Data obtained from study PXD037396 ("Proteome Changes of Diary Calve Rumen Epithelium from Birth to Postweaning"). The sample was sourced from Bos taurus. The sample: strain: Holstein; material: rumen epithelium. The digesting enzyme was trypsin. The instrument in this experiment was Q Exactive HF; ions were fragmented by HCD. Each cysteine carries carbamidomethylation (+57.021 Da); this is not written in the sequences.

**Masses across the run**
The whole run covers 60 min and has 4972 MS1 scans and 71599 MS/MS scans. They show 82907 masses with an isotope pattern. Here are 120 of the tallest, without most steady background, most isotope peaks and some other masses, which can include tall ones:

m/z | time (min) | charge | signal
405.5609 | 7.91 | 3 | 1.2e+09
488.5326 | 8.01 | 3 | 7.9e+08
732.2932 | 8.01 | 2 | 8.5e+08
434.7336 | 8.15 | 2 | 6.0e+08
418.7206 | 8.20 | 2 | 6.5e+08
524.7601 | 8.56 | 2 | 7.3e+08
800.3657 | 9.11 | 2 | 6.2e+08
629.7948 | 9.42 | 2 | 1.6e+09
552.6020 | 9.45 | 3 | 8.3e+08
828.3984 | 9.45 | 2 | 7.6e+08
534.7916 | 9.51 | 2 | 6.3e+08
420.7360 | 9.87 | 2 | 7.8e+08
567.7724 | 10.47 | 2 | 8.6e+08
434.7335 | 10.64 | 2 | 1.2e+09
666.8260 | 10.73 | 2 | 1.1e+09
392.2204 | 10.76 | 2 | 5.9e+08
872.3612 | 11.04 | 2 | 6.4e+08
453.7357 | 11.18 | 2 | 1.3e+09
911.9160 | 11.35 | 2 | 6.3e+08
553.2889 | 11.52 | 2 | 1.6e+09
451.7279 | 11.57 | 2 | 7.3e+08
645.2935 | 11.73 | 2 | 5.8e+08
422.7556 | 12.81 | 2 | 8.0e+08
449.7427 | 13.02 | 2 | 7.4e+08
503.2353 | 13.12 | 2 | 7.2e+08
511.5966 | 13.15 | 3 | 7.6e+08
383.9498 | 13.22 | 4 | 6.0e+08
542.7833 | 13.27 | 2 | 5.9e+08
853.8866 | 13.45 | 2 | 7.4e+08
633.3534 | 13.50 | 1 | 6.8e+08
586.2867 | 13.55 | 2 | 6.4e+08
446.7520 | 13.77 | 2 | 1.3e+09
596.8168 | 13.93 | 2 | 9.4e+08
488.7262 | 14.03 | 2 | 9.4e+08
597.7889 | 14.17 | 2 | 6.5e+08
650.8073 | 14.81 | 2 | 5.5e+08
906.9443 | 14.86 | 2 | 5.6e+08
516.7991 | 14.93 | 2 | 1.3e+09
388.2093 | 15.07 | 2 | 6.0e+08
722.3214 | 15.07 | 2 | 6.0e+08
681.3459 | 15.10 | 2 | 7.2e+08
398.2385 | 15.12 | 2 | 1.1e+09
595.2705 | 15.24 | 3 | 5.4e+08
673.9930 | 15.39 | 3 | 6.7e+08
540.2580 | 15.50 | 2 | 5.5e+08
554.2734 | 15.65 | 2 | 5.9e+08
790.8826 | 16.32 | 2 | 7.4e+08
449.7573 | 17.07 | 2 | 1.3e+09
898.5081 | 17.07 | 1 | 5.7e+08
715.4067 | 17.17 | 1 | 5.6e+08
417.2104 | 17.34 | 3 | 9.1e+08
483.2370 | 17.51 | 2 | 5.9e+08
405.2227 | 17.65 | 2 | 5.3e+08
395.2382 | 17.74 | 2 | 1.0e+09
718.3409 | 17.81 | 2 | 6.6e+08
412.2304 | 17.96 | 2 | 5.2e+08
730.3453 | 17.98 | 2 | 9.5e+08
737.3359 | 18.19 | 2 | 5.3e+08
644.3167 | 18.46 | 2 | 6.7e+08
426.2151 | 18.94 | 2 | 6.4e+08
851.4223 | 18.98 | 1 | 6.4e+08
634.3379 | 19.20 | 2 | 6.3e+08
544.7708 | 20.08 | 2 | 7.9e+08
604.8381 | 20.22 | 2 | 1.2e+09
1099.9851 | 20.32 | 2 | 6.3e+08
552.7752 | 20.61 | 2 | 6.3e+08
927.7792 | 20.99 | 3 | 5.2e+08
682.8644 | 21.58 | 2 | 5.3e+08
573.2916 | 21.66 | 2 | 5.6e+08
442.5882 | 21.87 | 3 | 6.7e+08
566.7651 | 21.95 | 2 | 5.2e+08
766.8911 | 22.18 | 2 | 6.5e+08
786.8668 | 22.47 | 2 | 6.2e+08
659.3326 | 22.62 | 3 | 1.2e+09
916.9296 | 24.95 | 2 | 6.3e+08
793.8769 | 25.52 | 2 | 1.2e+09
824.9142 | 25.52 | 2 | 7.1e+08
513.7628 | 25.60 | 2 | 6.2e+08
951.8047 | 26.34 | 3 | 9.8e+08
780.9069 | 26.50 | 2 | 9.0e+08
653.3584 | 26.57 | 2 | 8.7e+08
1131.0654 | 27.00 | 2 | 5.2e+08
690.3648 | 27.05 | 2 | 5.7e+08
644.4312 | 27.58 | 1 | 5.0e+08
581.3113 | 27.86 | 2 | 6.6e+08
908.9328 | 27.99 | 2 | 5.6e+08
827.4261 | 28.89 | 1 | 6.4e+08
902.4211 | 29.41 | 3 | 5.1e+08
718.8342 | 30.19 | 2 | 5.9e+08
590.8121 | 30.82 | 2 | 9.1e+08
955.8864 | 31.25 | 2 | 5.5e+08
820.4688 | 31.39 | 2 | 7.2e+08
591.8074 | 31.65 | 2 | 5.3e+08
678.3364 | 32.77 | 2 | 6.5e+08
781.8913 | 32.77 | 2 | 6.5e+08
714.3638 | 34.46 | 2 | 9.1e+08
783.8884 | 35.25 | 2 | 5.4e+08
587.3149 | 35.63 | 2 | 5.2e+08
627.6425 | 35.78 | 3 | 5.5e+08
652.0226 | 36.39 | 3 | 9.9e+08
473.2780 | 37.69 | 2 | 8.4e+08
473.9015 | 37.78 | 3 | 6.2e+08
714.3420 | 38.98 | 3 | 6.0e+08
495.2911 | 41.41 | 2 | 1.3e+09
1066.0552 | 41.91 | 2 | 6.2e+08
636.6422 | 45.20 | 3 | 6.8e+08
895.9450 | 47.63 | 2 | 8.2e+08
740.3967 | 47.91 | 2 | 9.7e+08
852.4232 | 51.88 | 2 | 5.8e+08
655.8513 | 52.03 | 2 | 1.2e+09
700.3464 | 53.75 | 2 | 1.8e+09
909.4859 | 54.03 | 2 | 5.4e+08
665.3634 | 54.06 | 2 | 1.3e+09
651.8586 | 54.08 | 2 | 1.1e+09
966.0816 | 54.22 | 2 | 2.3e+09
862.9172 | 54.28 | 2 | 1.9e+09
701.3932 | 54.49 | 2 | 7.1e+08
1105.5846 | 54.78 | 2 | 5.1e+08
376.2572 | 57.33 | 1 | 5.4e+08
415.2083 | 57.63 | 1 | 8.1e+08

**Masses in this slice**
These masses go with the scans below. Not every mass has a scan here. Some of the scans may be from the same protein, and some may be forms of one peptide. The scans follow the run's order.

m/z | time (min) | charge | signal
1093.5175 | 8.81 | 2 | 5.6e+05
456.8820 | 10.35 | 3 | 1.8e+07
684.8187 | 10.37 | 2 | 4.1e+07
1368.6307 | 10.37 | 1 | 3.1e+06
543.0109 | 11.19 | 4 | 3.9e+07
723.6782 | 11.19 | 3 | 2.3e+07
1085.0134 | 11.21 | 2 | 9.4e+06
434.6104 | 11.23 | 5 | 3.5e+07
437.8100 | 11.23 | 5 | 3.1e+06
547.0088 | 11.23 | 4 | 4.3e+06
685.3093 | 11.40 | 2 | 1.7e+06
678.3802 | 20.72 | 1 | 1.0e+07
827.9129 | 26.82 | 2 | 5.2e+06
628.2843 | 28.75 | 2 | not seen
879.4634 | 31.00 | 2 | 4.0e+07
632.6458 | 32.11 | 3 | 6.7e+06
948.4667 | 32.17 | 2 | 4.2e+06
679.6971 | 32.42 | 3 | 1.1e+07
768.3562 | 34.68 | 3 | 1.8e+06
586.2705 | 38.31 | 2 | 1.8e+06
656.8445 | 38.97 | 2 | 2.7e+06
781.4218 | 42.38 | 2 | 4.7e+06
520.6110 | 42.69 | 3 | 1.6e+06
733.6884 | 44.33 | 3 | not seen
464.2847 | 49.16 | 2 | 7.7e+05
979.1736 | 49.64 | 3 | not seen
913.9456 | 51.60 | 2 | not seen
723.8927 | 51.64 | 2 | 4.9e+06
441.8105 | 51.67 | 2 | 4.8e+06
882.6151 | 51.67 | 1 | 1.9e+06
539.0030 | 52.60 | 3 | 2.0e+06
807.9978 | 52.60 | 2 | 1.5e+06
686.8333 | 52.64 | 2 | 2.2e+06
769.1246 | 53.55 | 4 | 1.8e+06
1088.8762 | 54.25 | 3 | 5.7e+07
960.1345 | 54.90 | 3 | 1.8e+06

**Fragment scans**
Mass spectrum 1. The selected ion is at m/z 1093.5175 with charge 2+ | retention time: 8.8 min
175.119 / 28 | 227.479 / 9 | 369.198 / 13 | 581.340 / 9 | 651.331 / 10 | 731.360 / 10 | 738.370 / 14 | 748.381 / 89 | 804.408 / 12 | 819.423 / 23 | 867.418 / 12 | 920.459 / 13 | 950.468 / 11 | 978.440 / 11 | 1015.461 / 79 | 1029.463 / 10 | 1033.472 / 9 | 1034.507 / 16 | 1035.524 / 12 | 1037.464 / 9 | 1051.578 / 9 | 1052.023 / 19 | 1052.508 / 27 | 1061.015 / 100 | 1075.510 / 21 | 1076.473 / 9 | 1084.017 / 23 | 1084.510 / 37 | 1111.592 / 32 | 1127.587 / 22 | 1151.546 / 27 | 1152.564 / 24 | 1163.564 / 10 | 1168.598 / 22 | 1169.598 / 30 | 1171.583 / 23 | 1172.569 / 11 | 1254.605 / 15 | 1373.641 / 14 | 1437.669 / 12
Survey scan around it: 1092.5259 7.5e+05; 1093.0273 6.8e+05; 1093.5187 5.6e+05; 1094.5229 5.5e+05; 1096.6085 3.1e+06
Assignment: LTVASHEEM(ox)HNTAPPGQGHR via the M+1 peak (high, 99%)
Protein: Protein S100-A9 (S100A9, P28783)
Labelled peaks: 1061.015 p-CH4SO++, 748.381 y7+, 1084.510 p-NH3++, 175.119 y1+, 1084.017 p-H2O++, 819.423 y8+, 1171.583 y11+, 1034.507 y10+, 1254.605 y12-CH4SO+, 738.370 b7+, 1373.641 b13-CH4SO+, 920.459 y9+, 369.198 y3+, 867.418 b8+, 651.331 y6+, 731.360 y7-NH3+

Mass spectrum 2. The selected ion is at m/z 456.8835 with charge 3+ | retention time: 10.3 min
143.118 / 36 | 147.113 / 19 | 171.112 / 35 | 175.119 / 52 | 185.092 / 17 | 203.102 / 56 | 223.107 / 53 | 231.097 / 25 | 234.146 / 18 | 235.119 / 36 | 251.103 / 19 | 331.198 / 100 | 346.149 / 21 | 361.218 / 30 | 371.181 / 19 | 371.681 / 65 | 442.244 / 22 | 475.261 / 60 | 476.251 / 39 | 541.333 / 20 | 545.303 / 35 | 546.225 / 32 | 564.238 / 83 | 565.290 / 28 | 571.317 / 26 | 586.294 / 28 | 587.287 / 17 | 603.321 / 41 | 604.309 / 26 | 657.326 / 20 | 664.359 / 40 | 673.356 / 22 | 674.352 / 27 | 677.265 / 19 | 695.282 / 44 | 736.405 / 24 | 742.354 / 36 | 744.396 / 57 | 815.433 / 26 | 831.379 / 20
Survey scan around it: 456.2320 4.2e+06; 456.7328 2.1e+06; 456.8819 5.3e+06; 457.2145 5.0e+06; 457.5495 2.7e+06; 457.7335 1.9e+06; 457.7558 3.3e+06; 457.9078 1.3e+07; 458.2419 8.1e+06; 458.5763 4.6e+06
Assignment: HPEAEMAQNSVR (high, 99%)
Protein: Junction plakoglobin (JUP, Q8SPJ1)
Labelled peaks: 564.238 b5+, 475.261 y4+, 175.119 y1+, 695.282 b6+, 603.321 y5+, 235.119 b2+, 546.225 b5-H2O+, 361.218 y3+, 586.294 y5-NH3+, 674.352 y6+, 346.149 b3-H2O+, 657.326 y6-NH3+, 677.265 b6-H2O+

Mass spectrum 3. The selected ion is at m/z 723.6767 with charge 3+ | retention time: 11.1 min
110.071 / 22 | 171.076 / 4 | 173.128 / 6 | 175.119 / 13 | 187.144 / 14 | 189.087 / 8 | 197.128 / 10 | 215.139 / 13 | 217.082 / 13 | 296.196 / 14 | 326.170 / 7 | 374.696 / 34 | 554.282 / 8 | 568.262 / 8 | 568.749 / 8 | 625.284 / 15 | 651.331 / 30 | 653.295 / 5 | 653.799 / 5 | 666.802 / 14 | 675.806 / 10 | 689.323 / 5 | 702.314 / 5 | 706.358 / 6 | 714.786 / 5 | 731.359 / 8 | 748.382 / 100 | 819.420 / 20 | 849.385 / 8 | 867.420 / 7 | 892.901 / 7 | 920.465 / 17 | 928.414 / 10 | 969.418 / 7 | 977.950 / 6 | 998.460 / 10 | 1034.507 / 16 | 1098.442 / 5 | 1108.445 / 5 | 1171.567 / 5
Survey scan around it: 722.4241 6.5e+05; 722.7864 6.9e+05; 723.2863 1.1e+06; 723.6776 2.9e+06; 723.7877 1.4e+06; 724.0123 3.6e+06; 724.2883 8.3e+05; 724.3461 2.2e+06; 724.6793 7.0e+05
Assignment: LTVASHEEMHNTAPPGQGHR (high, 99%)
Protein: Protein S100-A9 (S100A9, P28783)
Labelled peaks: 748.382 y7+, 374.696 y7++, 651.331 y6+, 110.071 Imm-H, 819.420 y8+, 920.465 y9+, 1034.507 y10+, 625.284 b11++, 187.144 a2+, 296.196 b3-H2O+, 666.802 b12-H2O++, 175.119 y1+, 215.139 b2+, 197.128 b2-H2O+, 998.460 b9+, 928.414 y17++, 675.806 b12++, 731.359 y7-NH3+, 849.385 y15++, 568.262 b10++, 554.282 y5+, 867.420 b8+, 892.901 y16++, 326.170 y6++, 977.950 y18++, 702.314 b13-H2O++, 1171.567 y11+

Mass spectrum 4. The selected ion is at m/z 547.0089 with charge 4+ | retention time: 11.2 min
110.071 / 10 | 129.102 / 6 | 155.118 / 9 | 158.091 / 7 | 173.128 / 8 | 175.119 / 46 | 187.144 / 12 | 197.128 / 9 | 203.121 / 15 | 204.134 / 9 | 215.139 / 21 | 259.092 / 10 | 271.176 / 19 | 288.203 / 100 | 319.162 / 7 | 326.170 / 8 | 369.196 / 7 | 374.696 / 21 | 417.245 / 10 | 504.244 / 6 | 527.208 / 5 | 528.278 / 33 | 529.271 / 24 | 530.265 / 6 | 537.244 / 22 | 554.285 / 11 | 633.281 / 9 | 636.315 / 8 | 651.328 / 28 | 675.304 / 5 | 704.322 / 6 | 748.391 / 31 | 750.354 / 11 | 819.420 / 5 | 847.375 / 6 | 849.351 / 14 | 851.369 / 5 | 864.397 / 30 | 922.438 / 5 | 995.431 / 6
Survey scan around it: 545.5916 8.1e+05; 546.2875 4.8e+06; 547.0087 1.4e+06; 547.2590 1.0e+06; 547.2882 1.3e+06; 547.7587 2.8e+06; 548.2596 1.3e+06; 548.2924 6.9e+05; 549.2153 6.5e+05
Compared with scan 3, this peptide measures about 16.00 Da heavier. Shared peaks include scan 3's b2+, y1+, y6+, y6++, y7+, y7++ and y8+. Moved by the same mass, divided by the ion's charge: scan 3's b11++ to 633.281.
Assignment: LTVASHEEM(ox)HNTAPPGQGHR (fairly high, 90%)
Protein: Protein S100-A9 (S100A9, P28783)
Labelled peaks: 175.119 y1+, 748.391 y7+, 651.328 y6+, 215.139 b2+, 374.696 y7++, 187.144 a2+, 259.092 internal-EE, 110.071 Imm-H, 633.281 b11++, 197.128 b2-H2O+, 326.170 y6++, 369.196 y3+, 158.091 y1-NH3+, 819.420 y8+

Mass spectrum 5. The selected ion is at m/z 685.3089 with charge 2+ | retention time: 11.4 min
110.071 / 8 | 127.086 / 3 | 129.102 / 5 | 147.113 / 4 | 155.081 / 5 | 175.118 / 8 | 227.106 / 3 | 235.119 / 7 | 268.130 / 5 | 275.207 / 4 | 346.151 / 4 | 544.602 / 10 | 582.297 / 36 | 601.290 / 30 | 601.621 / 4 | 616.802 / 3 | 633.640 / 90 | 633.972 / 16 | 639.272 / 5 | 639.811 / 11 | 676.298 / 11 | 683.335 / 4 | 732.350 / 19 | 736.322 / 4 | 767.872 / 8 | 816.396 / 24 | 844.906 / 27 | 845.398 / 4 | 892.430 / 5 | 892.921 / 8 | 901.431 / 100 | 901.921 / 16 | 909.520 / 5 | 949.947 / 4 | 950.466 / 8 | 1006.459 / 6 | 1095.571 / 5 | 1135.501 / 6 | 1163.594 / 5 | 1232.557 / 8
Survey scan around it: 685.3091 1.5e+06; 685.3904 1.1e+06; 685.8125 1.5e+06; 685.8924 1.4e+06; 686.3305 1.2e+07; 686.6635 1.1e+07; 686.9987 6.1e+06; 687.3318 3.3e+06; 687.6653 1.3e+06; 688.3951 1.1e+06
Assignment: HPEAEMAQN(deam)SVR (low, 50%) / HPEAEMAQ(deam)NSVR (very low, 25%)
Protein: Junction plakoglobin (JUP, Q8SPJ1), if the peptide is right
Labelled peaks for the first candidate: 676.298 p-H2O++, 175.118 y1+, 1232.557 y11+, 110.071 Imm-H, 235.119 b2+, 1135.501 y10+, 1006.459 y9+, 346.151 b3-H2O+

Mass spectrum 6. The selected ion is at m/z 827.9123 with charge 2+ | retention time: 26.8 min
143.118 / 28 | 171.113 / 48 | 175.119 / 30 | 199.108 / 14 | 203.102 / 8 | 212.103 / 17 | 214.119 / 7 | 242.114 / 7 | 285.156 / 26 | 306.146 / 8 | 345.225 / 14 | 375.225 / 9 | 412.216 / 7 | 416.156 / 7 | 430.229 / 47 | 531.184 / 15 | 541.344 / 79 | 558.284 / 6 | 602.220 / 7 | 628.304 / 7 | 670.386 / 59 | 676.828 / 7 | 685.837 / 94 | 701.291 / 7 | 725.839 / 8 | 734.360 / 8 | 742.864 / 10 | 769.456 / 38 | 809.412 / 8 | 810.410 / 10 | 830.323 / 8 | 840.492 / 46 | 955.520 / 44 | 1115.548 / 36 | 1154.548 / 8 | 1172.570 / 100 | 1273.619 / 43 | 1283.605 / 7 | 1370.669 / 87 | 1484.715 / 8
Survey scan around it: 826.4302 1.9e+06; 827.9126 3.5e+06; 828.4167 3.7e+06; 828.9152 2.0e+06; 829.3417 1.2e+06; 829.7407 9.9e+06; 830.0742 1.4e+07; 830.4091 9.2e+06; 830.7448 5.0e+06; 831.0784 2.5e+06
Assignment: AVNPTGCDAVEPVAVR (high, 99%)
Protein: Histidine-rich glycoprotein (Fragments) (HRG, P33433)
Labelled peaks: 1172.570 y11+, 685.837 y13++, 1370.669 y13+, 541.344 y5+, 670.386 y6+, 171.113 b2+, 840.492 y8+, 955.520 y9+, 1273.619 y12+, 769.456 y7+, 1115.548 y10+, 175.119 y1+, 143.118 a2+, 285.156 b3+, 212.103 internal-NP, 531.184 internal-PTGCD, 199.108 internal-PT, 345.225 y3+, 742.864 y14++, 1484.715 y14+, 676.828 y13-H2O++, 214.119 internal-VN, 628.304 y12-H2O++, 412.216 internal-VNPT, 416.156 internal-PTGC, 602.220 internal-PTGCDA, 558.284 y10++

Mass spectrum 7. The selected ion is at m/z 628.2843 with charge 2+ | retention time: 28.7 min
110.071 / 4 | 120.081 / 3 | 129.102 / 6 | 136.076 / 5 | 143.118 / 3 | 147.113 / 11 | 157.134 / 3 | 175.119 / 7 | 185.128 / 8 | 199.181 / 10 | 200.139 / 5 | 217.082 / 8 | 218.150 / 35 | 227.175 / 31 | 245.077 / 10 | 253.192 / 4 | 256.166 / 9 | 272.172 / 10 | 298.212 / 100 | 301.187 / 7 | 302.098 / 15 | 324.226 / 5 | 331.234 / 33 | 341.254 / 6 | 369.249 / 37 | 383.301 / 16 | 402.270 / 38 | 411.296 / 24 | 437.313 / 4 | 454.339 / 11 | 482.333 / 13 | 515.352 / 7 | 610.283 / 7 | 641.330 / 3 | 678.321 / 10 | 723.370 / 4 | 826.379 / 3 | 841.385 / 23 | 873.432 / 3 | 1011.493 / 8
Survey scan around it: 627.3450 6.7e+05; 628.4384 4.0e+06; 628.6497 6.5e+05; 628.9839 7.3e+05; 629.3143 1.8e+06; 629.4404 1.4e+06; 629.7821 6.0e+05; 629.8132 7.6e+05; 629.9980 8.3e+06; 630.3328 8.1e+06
Assignment: DEGIYTCELR (high, 99%)
Protein: Thy-1 membrane glycoprotein (THY1, F6QMY2)
Labelled peaks: 841.385 y6+, 302.098 b3+, 678.321 y5+, 245.077 b2+, 1011.493 y8+, 217.082 a2+, 175.119 y1+, 136.076 Imm-Y

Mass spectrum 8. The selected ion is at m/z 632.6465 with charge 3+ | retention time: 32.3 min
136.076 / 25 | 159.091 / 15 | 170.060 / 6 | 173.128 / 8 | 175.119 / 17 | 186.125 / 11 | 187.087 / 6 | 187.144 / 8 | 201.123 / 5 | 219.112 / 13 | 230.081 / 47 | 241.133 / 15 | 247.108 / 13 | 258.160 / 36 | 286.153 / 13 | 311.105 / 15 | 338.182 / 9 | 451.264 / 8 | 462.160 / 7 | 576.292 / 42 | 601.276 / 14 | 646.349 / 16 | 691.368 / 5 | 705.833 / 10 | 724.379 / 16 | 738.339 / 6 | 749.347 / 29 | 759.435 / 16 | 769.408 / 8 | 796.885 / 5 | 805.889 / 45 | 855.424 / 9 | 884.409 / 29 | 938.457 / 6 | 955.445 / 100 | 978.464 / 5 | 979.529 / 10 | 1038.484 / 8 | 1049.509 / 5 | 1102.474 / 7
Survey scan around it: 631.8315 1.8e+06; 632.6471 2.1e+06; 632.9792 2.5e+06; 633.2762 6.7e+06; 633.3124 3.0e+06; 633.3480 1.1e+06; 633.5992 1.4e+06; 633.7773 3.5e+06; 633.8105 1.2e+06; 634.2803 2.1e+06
Assignment: WVLSGSN(deam)GVTRPEYSSR (fairly high, 90%)
Protein: Thy-1 membrane glycoprotein (THY1, F6QMY2)
Labelled peaks: 805.889 y15++, 576.292 y10++, 258.160 a2+, 884.409 b9-NH3+, 749.347 y14++, 136.076 Imm-Y, 175.119 y1+, 159.091 Imm-W, 286.153 b2+, 705.833 y13++, 855.424 y16++, 173.128 internal-LS-CO, 738.339 y6+, 201.123 internal-LS, 978.464 y8-NH3+, 796.885 y15-H2O++

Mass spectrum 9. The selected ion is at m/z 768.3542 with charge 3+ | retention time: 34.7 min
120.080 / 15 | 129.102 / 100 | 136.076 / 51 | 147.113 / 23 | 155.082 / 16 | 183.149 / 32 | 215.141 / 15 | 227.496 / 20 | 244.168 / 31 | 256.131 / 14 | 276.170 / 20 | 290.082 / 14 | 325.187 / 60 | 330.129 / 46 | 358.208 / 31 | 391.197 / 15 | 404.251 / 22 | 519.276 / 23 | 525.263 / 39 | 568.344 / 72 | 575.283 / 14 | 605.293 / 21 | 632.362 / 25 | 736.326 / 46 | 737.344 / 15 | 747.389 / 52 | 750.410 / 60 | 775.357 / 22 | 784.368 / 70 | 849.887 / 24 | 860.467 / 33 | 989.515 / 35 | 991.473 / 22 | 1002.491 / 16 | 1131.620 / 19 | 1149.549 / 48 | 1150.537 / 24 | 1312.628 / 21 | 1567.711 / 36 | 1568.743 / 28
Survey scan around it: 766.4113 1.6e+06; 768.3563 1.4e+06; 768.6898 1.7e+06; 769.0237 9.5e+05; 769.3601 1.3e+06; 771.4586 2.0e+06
Assignment: FKDDVMPGTYCEIDLDKEK (high, 99%)
Protein: Transmembrane 9 superfamily member (TM9SF3, E1BMF1)
Labelled peaks: 129.102 y1-H2O+, 784.368 y13++, 747.389 y6+, 136.076 Imm-Y, 1149.549 y9+, 736.326 b6+, 330.129 internal-DDV, 1567.711 y13+, 989.515 y8+, 860.467 y7+, 632.362 y5+, 849.887 y14++, 147.113 y1+, 519.276 y4+, 775.357 y13-H2O++, 404.251 y3+, 605.293 b5+, 276.170 b2+, 155.082 internal-PG, 120.080 Imm-F, 391.197 b3+, 575.283 y9++, 256.131 internal-PGT, 290.082 internal-CE

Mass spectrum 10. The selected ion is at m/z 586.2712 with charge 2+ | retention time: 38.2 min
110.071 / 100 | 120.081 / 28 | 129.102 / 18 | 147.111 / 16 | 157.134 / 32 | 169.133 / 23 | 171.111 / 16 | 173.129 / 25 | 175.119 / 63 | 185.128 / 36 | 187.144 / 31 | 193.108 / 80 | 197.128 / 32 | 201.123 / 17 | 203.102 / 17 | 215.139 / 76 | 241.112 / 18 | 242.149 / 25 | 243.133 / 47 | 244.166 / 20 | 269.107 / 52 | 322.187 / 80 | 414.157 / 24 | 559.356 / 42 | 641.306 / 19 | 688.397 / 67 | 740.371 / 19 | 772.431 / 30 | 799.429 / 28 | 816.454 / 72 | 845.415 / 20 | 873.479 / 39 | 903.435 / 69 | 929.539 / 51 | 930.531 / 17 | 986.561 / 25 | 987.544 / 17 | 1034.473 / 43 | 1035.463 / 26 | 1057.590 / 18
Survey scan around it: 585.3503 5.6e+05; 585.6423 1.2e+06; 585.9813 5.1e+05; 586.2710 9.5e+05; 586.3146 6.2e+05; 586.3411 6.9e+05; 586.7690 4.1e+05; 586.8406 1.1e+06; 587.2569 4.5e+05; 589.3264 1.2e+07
Assignment: HMYVFGDFR (high, 99%)
Protein: Endoplasmic reticulum resident protein 44 (ERP44, Q3T0L2)
Labelled peaks: 110.071 Imm-H, 322.187 y2+, 903.435 y7+, 175.119 y1+, 269.107 b2+, 1034.473 y8+, 120.081 Imm-F, 414.157 b3-H2O+, 641.306 y5+, 740.371 y6+, 241.112 a2+

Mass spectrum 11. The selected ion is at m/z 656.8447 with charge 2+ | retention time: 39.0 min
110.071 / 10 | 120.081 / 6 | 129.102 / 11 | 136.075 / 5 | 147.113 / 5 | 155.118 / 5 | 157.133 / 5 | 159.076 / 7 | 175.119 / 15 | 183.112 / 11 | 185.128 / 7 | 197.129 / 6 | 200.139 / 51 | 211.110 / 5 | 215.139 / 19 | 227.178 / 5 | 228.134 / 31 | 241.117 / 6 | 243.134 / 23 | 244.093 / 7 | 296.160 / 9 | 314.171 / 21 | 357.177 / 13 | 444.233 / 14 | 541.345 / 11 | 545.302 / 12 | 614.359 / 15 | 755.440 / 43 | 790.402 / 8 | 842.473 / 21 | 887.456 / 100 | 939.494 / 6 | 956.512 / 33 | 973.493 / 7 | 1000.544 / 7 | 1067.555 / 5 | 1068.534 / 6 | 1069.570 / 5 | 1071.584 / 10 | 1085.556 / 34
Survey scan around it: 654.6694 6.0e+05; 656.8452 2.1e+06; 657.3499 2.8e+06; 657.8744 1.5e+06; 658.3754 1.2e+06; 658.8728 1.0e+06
Assignment: NLENSPLGEALR (high, 99%)
Protein: OCIA domain-containing protein 1 (Ociad1, Q5E948)
Labelled peaks: 200.139 a2+, 755.440 y7+, 1085.556 y10+, 956.512 y9+, 228.134 b2+, 842.473 y8+, 175.119 y1+, 357.177 b3+, 545.302 y5+, 185.128 internal-AL, 244.093 internal-EN, 1068.534 y10-NH3+, 939.494 y9-NH3+, 1067.555 y10-H2O+, 211.110 b2-NH3+, 157.133 internal-AL-CO
Likely co-fragmented peptide: ELALPGELTQSR (2+), giving 243.134 b2+, 314.171 b3+, 790.402 y7+, 887.456 y8+, 1000.544 y9+, 1071.584 y10+

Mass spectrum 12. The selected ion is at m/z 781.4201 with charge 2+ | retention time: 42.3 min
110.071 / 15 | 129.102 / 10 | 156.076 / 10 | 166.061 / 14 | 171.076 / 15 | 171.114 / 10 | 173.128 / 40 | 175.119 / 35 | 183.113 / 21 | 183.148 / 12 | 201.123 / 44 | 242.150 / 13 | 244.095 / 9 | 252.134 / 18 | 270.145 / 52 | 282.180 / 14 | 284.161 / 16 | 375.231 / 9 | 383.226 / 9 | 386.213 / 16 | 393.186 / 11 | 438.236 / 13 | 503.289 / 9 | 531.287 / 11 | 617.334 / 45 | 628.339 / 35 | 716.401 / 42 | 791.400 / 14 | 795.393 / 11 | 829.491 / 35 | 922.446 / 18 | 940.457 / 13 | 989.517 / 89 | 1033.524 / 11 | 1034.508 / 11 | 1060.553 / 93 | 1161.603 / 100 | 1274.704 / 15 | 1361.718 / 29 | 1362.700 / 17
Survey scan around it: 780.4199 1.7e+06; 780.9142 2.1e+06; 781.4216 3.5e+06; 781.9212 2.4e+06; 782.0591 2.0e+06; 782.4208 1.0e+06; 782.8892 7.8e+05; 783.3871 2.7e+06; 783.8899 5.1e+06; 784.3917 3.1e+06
Assignment: VTSLTACLVNQSLR (high, 99%)
Protein: Thy-1 membrane glycoprotein (THY1, F6QMY2)
Labelled peaks: 1161.603 y10+, 1060.553 y9+, 989.517 y8+, 270.145 b3-H2O+, 617.334 y5+, 201.123 b2+, 716.401 y6+, 173.128 a2+, 829.491 y7+, 175.119 y1+, 1361.718 y12+, 183.113 b2-H2O+, 1274.704 y11+, 503.289 y4+, 383.226 b4-H2O+, 375.231 y3+

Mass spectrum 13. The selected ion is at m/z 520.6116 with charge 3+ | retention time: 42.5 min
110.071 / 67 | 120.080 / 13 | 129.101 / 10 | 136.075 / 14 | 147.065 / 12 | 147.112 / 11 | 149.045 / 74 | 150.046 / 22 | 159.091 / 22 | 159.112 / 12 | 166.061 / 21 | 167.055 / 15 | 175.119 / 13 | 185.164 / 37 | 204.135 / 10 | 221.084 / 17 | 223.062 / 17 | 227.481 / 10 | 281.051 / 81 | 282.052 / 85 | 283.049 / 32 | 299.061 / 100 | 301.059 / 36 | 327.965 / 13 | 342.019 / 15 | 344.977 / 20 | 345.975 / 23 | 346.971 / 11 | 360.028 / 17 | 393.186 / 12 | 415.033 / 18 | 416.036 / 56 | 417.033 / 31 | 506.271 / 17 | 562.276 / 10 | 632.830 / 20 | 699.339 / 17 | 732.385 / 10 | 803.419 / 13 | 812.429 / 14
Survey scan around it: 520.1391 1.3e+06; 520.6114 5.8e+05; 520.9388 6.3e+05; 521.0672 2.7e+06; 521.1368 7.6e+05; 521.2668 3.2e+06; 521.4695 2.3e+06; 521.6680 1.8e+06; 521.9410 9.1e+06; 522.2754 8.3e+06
Assignment: unidentified

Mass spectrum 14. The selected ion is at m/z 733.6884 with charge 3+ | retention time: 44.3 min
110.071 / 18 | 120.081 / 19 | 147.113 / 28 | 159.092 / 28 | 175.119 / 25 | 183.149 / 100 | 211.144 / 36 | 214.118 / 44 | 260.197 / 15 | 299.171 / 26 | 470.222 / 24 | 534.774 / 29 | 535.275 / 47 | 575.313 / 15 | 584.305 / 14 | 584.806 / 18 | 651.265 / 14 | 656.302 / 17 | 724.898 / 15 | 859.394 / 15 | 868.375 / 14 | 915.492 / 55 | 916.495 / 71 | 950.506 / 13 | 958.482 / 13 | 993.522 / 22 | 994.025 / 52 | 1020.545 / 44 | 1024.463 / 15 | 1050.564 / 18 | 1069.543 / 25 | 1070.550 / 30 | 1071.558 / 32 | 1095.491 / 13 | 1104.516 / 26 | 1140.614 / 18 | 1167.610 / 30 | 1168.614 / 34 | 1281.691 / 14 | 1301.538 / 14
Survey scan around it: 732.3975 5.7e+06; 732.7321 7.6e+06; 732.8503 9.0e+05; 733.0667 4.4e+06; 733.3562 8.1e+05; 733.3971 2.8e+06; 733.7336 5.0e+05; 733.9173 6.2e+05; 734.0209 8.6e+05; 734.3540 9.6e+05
Assignment: not identified

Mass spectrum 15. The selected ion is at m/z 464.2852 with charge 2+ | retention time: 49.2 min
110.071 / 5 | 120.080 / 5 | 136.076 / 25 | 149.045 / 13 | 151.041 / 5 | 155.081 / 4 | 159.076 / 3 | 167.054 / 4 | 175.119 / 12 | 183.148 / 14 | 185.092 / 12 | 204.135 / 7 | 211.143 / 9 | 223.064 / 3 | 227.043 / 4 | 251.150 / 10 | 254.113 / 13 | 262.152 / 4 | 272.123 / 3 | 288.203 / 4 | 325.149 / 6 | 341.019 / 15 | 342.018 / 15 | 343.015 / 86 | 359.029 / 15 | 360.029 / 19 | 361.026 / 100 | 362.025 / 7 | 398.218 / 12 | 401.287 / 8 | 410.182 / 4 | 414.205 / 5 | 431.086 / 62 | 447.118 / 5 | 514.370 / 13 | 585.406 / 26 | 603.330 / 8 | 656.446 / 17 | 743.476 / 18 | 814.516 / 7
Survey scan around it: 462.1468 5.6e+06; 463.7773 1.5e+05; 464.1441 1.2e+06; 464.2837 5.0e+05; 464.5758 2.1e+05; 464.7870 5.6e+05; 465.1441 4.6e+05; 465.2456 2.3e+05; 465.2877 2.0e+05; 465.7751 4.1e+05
Assignment: (ac)-AASAALILR (high, 99%)
Protein: COMM domain containing 10 (COMMD10, A4FUB5)
Labelled peaks: 585.406 y5+, 743.476 y7+, 656.446 y6+, 514.370 y4+, 254.113 b3-H2O+, 185.092 b2+, 175.119 y1+, 401.287 y3+, 814.516 y8+, 325.149 b4-H2O+, 288.203 y2+, 272.123 b3+

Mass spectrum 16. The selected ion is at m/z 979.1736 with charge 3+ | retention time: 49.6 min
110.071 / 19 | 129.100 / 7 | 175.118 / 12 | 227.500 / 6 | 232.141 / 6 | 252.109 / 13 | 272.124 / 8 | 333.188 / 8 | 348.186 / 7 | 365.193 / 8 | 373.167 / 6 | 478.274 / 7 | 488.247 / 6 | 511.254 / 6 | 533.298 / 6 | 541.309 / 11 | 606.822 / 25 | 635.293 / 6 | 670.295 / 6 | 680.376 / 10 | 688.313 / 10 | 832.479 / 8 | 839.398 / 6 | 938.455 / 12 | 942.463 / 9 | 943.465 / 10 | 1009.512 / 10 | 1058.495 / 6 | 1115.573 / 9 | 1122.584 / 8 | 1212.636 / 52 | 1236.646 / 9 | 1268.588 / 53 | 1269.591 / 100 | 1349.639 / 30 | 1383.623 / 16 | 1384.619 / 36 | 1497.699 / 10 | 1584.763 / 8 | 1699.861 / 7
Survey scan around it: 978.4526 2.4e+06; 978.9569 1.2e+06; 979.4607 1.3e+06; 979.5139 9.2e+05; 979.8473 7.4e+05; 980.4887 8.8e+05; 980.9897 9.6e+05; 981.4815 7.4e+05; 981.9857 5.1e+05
Assignment: HNLITEMVALNPDFKPPADYKPPATR (fairly high, 90%)
Protein: Splicing factor 1 (SF1, A0AAA9S424)
Labelled peaks: 1212.636 y11+, 606.822 y11++, 110.071 Imm-H, 252.109 b2+, 175.118 y1+, 541.309 y5+, 1009.512 b9+, 1115.573 y10+, 1236.646 b11+, 832.479 y7+, 1122.584 b10+, 365.193 b3+, 1699.861 y15+, 478.274 b4+, 839.398 b7+, 488.247 internal-PDFK

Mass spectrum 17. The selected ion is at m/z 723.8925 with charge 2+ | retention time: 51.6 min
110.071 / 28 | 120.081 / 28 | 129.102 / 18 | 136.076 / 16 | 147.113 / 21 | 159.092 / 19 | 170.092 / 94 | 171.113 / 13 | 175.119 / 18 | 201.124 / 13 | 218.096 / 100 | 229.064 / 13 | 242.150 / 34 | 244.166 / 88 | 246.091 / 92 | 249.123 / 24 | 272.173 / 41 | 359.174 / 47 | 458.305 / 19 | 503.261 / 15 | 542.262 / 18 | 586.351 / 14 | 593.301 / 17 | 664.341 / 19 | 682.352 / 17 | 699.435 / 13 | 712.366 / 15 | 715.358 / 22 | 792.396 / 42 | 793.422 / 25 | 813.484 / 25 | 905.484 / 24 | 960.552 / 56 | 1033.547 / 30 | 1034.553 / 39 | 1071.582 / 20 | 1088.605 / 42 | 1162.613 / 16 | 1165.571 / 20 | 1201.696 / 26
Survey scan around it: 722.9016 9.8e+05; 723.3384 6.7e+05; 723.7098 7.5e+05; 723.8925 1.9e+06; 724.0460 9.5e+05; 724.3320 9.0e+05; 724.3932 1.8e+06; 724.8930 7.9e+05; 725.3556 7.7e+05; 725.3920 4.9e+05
Assignment: NMLQFNLQTLPK (high, 99%)
Protein: Eukaryotic translation initiation factor 3 subunit D (EIF3D, Q3T122)
Labelled peaks: 218.096 a2+, 246.091 b2+, 244.166 y2+, 960.552 y8+, 359.174 b3+, 1088.605 y9+, 242.150 internal-LQ, 120.081 Imm-F, 1201.696 y10+, 813.484 y7+, 147.113 y1+, 1071.582 y9-NH3+, 129.102 y1-H2O+, 503.261 internal-LQFN, 586.351 y5+, 229.064 b2-NH3+, 699.435 y6+

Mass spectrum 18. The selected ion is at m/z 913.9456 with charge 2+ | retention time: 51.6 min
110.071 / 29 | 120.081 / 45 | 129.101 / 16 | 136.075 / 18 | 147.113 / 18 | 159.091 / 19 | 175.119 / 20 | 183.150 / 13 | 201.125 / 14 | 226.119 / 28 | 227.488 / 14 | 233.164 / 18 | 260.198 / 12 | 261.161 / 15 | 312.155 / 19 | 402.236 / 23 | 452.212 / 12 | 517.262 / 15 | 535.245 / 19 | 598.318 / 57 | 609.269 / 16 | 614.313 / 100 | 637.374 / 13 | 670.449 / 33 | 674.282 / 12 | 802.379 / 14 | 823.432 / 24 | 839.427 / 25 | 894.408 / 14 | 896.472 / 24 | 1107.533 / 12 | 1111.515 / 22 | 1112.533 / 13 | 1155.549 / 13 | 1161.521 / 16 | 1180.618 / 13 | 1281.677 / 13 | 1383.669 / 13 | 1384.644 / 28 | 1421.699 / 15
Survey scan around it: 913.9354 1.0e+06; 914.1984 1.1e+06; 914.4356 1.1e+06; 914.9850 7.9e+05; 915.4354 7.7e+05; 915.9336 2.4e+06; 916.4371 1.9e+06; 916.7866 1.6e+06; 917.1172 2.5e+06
Assignment: DTLITQCAQILACYR via the M+1 peak (very low, 15%) / FGGCVQGYRRAGAAAER via the M+1 peak (very low, 10%) / DTLITQCAQ(deam)ILACYR (very low, 5%) / DTLITQ(deam)CAQILACYR (very low, 5%)
Protein: SEC24 homolog C, COPII coat complex component (SEC24C, E1BIU0), if the peptide is right
Labelled peaks for the first candidate: 175.119 y1+, 312.155 b3-H2O+, 136.075 Imm-Y, 1383.669 y11+

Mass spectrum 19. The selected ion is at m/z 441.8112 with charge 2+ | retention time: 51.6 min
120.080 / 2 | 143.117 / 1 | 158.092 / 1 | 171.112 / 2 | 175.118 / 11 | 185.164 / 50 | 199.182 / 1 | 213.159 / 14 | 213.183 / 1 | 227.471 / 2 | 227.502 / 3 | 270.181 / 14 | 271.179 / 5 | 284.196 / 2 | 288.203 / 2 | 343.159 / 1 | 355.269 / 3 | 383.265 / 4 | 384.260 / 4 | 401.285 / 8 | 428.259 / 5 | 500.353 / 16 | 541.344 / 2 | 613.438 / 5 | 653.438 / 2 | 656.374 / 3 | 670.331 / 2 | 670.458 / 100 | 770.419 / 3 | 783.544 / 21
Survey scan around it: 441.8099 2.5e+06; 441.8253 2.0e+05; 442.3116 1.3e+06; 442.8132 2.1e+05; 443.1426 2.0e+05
Assignment: VLGLVLLR (high, 99%)
Protein: Small nuclear ribonucleoprotein-associated protein B' (SNRPB, Q58DW4) (or a close relative)
Labelled peaks: 670.458 y6+, 185.164 a2+, 783.544 y7+, 500.353 y4+, 270.181 b3+, 213.159 b2+, 175.118 y1+, 401.285 y3+, 613.438 y5+, 271.179 y2-NH3+, 384.260 y3-NH3+, 383.265 b4+, 355.269 a4+, 171.112 internal-LG, 288.203 y2+, 653.438 y6-NH3+, 284.196 internal-LGL, 158.092 y1-NH3+, 143.117 internal-LG-CO

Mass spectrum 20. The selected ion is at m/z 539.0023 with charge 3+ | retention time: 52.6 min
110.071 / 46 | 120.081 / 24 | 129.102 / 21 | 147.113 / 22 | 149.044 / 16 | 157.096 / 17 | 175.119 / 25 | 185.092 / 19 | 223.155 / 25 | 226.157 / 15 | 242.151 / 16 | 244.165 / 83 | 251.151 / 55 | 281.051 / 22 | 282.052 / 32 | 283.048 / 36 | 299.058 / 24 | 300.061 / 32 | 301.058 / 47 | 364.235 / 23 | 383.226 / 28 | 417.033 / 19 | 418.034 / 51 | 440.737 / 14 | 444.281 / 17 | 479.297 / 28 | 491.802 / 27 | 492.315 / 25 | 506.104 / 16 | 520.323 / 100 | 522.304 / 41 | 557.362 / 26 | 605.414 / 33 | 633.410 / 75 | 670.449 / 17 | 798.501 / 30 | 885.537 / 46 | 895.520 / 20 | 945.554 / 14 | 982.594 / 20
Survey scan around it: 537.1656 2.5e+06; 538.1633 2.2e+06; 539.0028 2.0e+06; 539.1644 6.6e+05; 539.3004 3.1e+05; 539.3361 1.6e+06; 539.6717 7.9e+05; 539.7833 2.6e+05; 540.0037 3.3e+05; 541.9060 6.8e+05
Assignment: HLLVGLPSGAILSLPK (high, 99%)
Protein: ER membrane protein complex subunit 1 (EMC1, A0A3Q1M901)
Labelled peaks: 520.323 b5+, 244.165 y2+, 633.410 b6+, 251.151 b2+, 885.537 y9+, 110.071 Imm-H, 605.414 a6+, 798.501 y8+, 491.802 y10++, 557.362 y5+, 223.155 a2+, 364.235 b3+, 147.113 y1+, 129.102 y1-H2O+, 982.594 y10+, 185.092 internal-PS, 157.096 internal-VG, 670.449 y6+, 444.281 y4+, 242.151 internal-GAI, 226.157 y2-H2O+, 945.554 b10+

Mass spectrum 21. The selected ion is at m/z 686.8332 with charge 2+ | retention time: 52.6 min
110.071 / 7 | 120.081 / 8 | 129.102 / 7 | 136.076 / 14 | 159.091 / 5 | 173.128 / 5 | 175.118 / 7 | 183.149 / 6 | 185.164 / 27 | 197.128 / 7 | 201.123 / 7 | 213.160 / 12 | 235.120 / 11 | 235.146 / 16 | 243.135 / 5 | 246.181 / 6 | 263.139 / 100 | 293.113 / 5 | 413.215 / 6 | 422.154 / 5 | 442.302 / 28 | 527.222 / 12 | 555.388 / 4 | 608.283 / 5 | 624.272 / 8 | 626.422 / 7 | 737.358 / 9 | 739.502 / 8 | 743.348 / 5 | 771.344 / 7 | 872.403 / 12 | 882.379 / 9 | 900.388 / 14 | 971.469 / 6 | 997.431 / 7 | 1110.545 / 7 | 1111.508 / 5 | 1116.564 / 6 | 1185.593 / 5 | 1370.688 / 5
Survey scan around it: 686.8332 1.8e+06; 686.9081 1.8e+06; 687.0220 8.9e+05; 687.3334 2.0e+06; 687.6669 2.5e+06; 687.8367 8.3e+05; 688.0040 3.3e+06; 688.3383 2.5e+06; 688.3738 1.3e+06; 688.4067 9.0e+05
Assignment: EMLPHYEPIPF (high, 99%)
Protein: OCIA domain-containing protein 1 (Ociad1, Q5E948)
Labelled peaks: 263.139 y2+, 900.388 b7+, 136.076 Imm-Y, 527.222 internal-PHYE, 235.120 internal-PH, 882.379 b7-H2O+, 737.358 internal-PHYEPI, 120.081 Imm-F, 624.272 internal-PHYEP, 771.344 b6+, 1110.545 b9+, 110.071 Imm-H, 997.431 b8+, 293.113 internal-YE, 608.283 b5+, 743.348 a6+

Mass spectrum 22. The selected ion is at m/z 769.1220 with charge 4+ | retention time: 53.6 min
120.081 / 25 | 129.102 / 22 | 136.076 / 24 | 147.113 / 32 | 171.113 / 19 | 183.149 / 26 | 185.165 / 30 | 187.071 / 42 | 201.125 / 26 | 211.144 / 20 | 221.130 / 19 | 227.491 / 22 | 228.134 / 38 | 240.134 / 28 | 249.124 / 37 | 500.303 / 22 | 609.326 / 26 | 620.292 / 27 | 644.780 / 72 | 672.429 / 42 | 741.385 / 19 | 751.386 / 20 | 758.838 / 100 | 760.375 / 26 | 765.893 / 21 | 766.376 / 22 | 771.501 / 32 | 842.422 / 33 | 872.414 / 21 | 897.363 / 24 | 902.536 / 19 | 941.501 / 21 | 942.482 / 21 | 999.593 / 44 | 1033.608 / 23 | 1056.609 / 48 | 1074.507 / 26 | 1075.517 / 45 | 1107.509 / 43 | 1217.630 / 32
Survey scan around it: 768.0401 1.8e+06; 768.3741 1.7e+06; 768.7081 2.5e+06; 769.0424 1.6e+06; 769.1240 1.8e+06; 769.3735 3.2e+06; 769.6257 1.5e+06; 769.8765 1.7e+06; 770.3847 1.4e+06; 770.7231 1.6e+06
Assignment: TGDKPHMQTYEIDLNNCGPMVLDALIK (fairly high, 90%)
Protein: Succinate dehydrogenase [ubiquinone] iron-sulfur subunit, mitochondrial (SDHB, Q3T189)
Labelled peaks: 758.838 b13++, 644.780 b11++, 1056.609 y10+, 999.593 y9+, 672.429 y6+, 147.113 y1+, 771.501 y7+, 136.076 Imm-Y, 500.303 y9++, 129.102 y1-H2O+, 872.414 b15++, 902.536 y8+

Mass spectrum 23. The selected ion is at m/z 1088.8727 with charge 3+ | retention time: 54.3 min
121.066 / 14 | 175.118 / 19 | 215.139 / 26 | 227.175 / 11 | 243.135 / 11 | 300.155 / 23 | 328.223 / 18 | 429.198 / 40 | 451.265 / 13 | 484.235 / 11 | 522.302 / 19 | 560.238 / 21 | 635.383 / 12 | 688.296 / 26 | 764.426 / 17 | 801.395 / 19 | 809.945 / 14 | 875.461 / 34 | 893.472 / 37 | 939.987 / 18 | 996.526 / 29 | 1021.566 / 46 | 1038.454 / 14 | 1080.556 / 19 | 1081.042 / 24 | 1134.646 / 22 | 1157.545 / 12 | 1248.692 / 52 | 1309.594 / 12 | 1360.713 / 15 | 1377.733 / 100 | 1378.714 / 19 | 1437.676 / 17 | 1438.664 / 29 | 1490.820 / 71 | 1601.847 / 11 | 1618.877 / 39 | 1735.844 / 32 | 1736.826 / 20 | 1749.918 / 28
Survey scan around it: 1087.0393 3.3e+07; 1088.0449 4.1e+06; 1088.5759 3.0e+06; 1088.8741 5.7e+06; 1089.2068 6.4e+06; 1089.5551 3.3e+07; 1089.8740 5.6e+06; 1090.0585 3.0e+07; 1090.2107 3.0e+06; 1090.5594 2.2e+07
Assignment: no peptide assigned

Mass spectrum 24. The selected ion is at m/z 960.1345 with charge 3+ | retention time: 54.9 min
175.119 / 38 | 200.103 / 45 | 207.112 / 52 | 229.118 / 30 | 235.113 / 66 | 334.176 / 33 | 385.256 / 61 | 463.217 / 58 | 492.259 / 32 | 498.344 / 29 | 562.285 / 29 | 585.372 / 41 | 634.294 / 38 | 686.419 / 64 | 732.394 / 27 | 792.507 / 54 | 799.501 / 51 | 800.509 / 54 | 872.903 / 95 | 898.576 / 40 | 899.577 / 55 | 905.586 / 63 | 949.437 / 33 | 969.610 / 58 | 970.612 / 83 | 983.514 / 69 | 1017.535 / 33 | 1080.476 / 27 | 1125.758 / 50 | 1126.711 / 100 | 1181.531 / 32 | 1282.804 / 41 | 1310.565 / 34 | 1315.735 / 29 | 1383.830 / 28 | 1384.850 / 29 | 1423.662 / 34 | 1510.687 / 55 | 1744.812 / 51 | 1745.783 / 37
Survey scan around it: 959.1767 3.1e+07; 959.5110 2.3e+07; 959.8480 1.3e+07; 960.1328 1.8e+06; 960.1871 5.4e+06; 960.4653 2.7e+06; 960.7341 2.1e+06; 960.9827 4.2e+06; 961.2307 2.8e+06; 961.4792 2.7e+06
Assignment: KMQDQDEDATLTQLATAWVSLAAGGEK via the M+1 peak (very low, 35%) / QFWIGASMYPHNESQLVLSRGSSQR (very low, 5%)
Protein: Coatomer subunit epsilon (COPE, Q28104), if the peptide is right
Labelled peaks for the first candidate: 1017.535 y10+, 732.394 y8+

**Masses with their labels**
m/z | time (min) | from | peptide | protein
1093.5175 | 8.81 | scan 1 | LTVASHEEM(ox)HNTAPPGQGHR via the M+1 peak | S100A9
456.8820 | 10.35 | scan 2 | HPEAEMAQNSVR | JUP
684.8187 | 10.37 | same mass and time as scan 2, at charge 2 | HPEAEMAQNSVR | JUP
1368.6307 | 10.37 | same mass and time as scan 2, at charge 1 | HPEAEMAQNSVR | JUP
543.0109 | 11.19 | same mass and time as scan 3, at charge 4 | LTVASHEEMHNTAPPGQGHR | S100A9
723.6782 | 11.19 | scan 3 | LTVASHEEMHNTAPPGQGHR | S100A9
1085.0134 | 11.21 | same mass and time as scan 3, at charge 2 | LTVASHEEMHNTAPPGQGHR | S100A9
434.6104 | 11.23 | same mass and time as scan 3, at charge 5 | LTVASHEEMHNTAPPGQGHR | S100A9
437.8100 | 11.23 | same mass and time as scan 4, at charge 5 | LTVASHEEM(ox)HNTAPPGQGHR | S100A9
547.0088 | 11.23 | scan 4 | LTVASHEEM(ox)HNTAPPGQGHR | S100A9
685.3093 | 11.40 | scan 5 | HPEAEMAQN(deam)SVR (only a guess) | JUP, if the peptide is right
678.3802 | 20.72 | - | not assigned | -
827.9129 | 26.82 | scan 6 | AVNPTGCDAVEPVAVR | HRG
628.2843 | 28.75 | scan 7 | DEGIYTCELR | THY1
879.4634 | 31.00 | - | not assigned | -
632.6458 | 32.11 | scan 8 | WVLSGSN(deam)GVTRPEYSSR | THY1
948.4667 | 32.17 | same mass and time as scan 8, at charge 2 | WVLSGSN(deam)GVTRPEYSSR | THY1
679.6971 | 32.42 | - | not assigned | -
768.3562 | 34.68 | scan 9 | FKDDVMPGTYCEIDLDKEK | TM9SF3
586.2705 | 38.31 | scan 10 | HMYVFGDFR | ERP44
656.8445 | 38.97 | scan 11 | NLENSPLGEALR | Ociad1
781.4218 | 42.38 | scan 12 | VTSLTACLVNQSLR | THY1
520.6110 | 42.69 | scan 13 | not assigned | -
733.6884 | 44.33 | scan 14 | not assigned | -
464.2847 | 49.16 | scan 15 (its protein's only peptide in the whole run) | (ac)-AASAALILR | COMMD10 (rests on one peptide)
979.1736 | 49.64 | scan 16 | HNLITEMVALNPDFKPPADYKPPATR | SF1
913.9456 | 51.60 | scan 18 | DTLITQCAQILACYR via the M+1 peak (only a guess) | SEC24C, if the peptide is right
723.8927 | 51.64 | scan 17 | NMLQFNLQTLPK | EIF3D
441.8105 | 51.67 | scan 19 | VLGLVLLR | SNRPB (or a close relative)
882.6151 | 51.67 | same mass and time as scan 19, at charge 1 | VLGLVLLR | SNRPB (or a close relative)
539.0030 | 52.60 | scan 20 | HLLVGLPSGAILSLPK | EMC1
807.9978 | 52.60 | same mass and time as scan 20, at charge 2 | HLLVGLPSGAILSLPK | EMC1
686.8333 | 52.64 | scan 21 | EMLPHYEPIPF | Ociad1
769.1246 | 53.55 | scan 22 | TGDKPHMQTYEIDLNNCGPMVLDALIK | SDHB
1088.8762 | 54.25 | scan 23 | not assigned | -
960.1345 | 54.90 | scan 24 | KMQDQDEDATLTQLATAWVSLAAGGEK via the M+1 peak (only a guess) | COPE, if the peptide is right

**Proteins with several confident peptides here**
- Scans 7, 8 and 12: 3 peptides of Thy-1 membrane glycoprotein (THY1, F6QMY2). These scans cover residues 65-78, 104-120 and 141-150 of its 204 residues.
- Scans 11 and 21: 2 peptides of OCIA domain-containing protein 1 (Ociad1, Q5E948). These scans cover residues 104-115 and 156-166 of its 247 residues.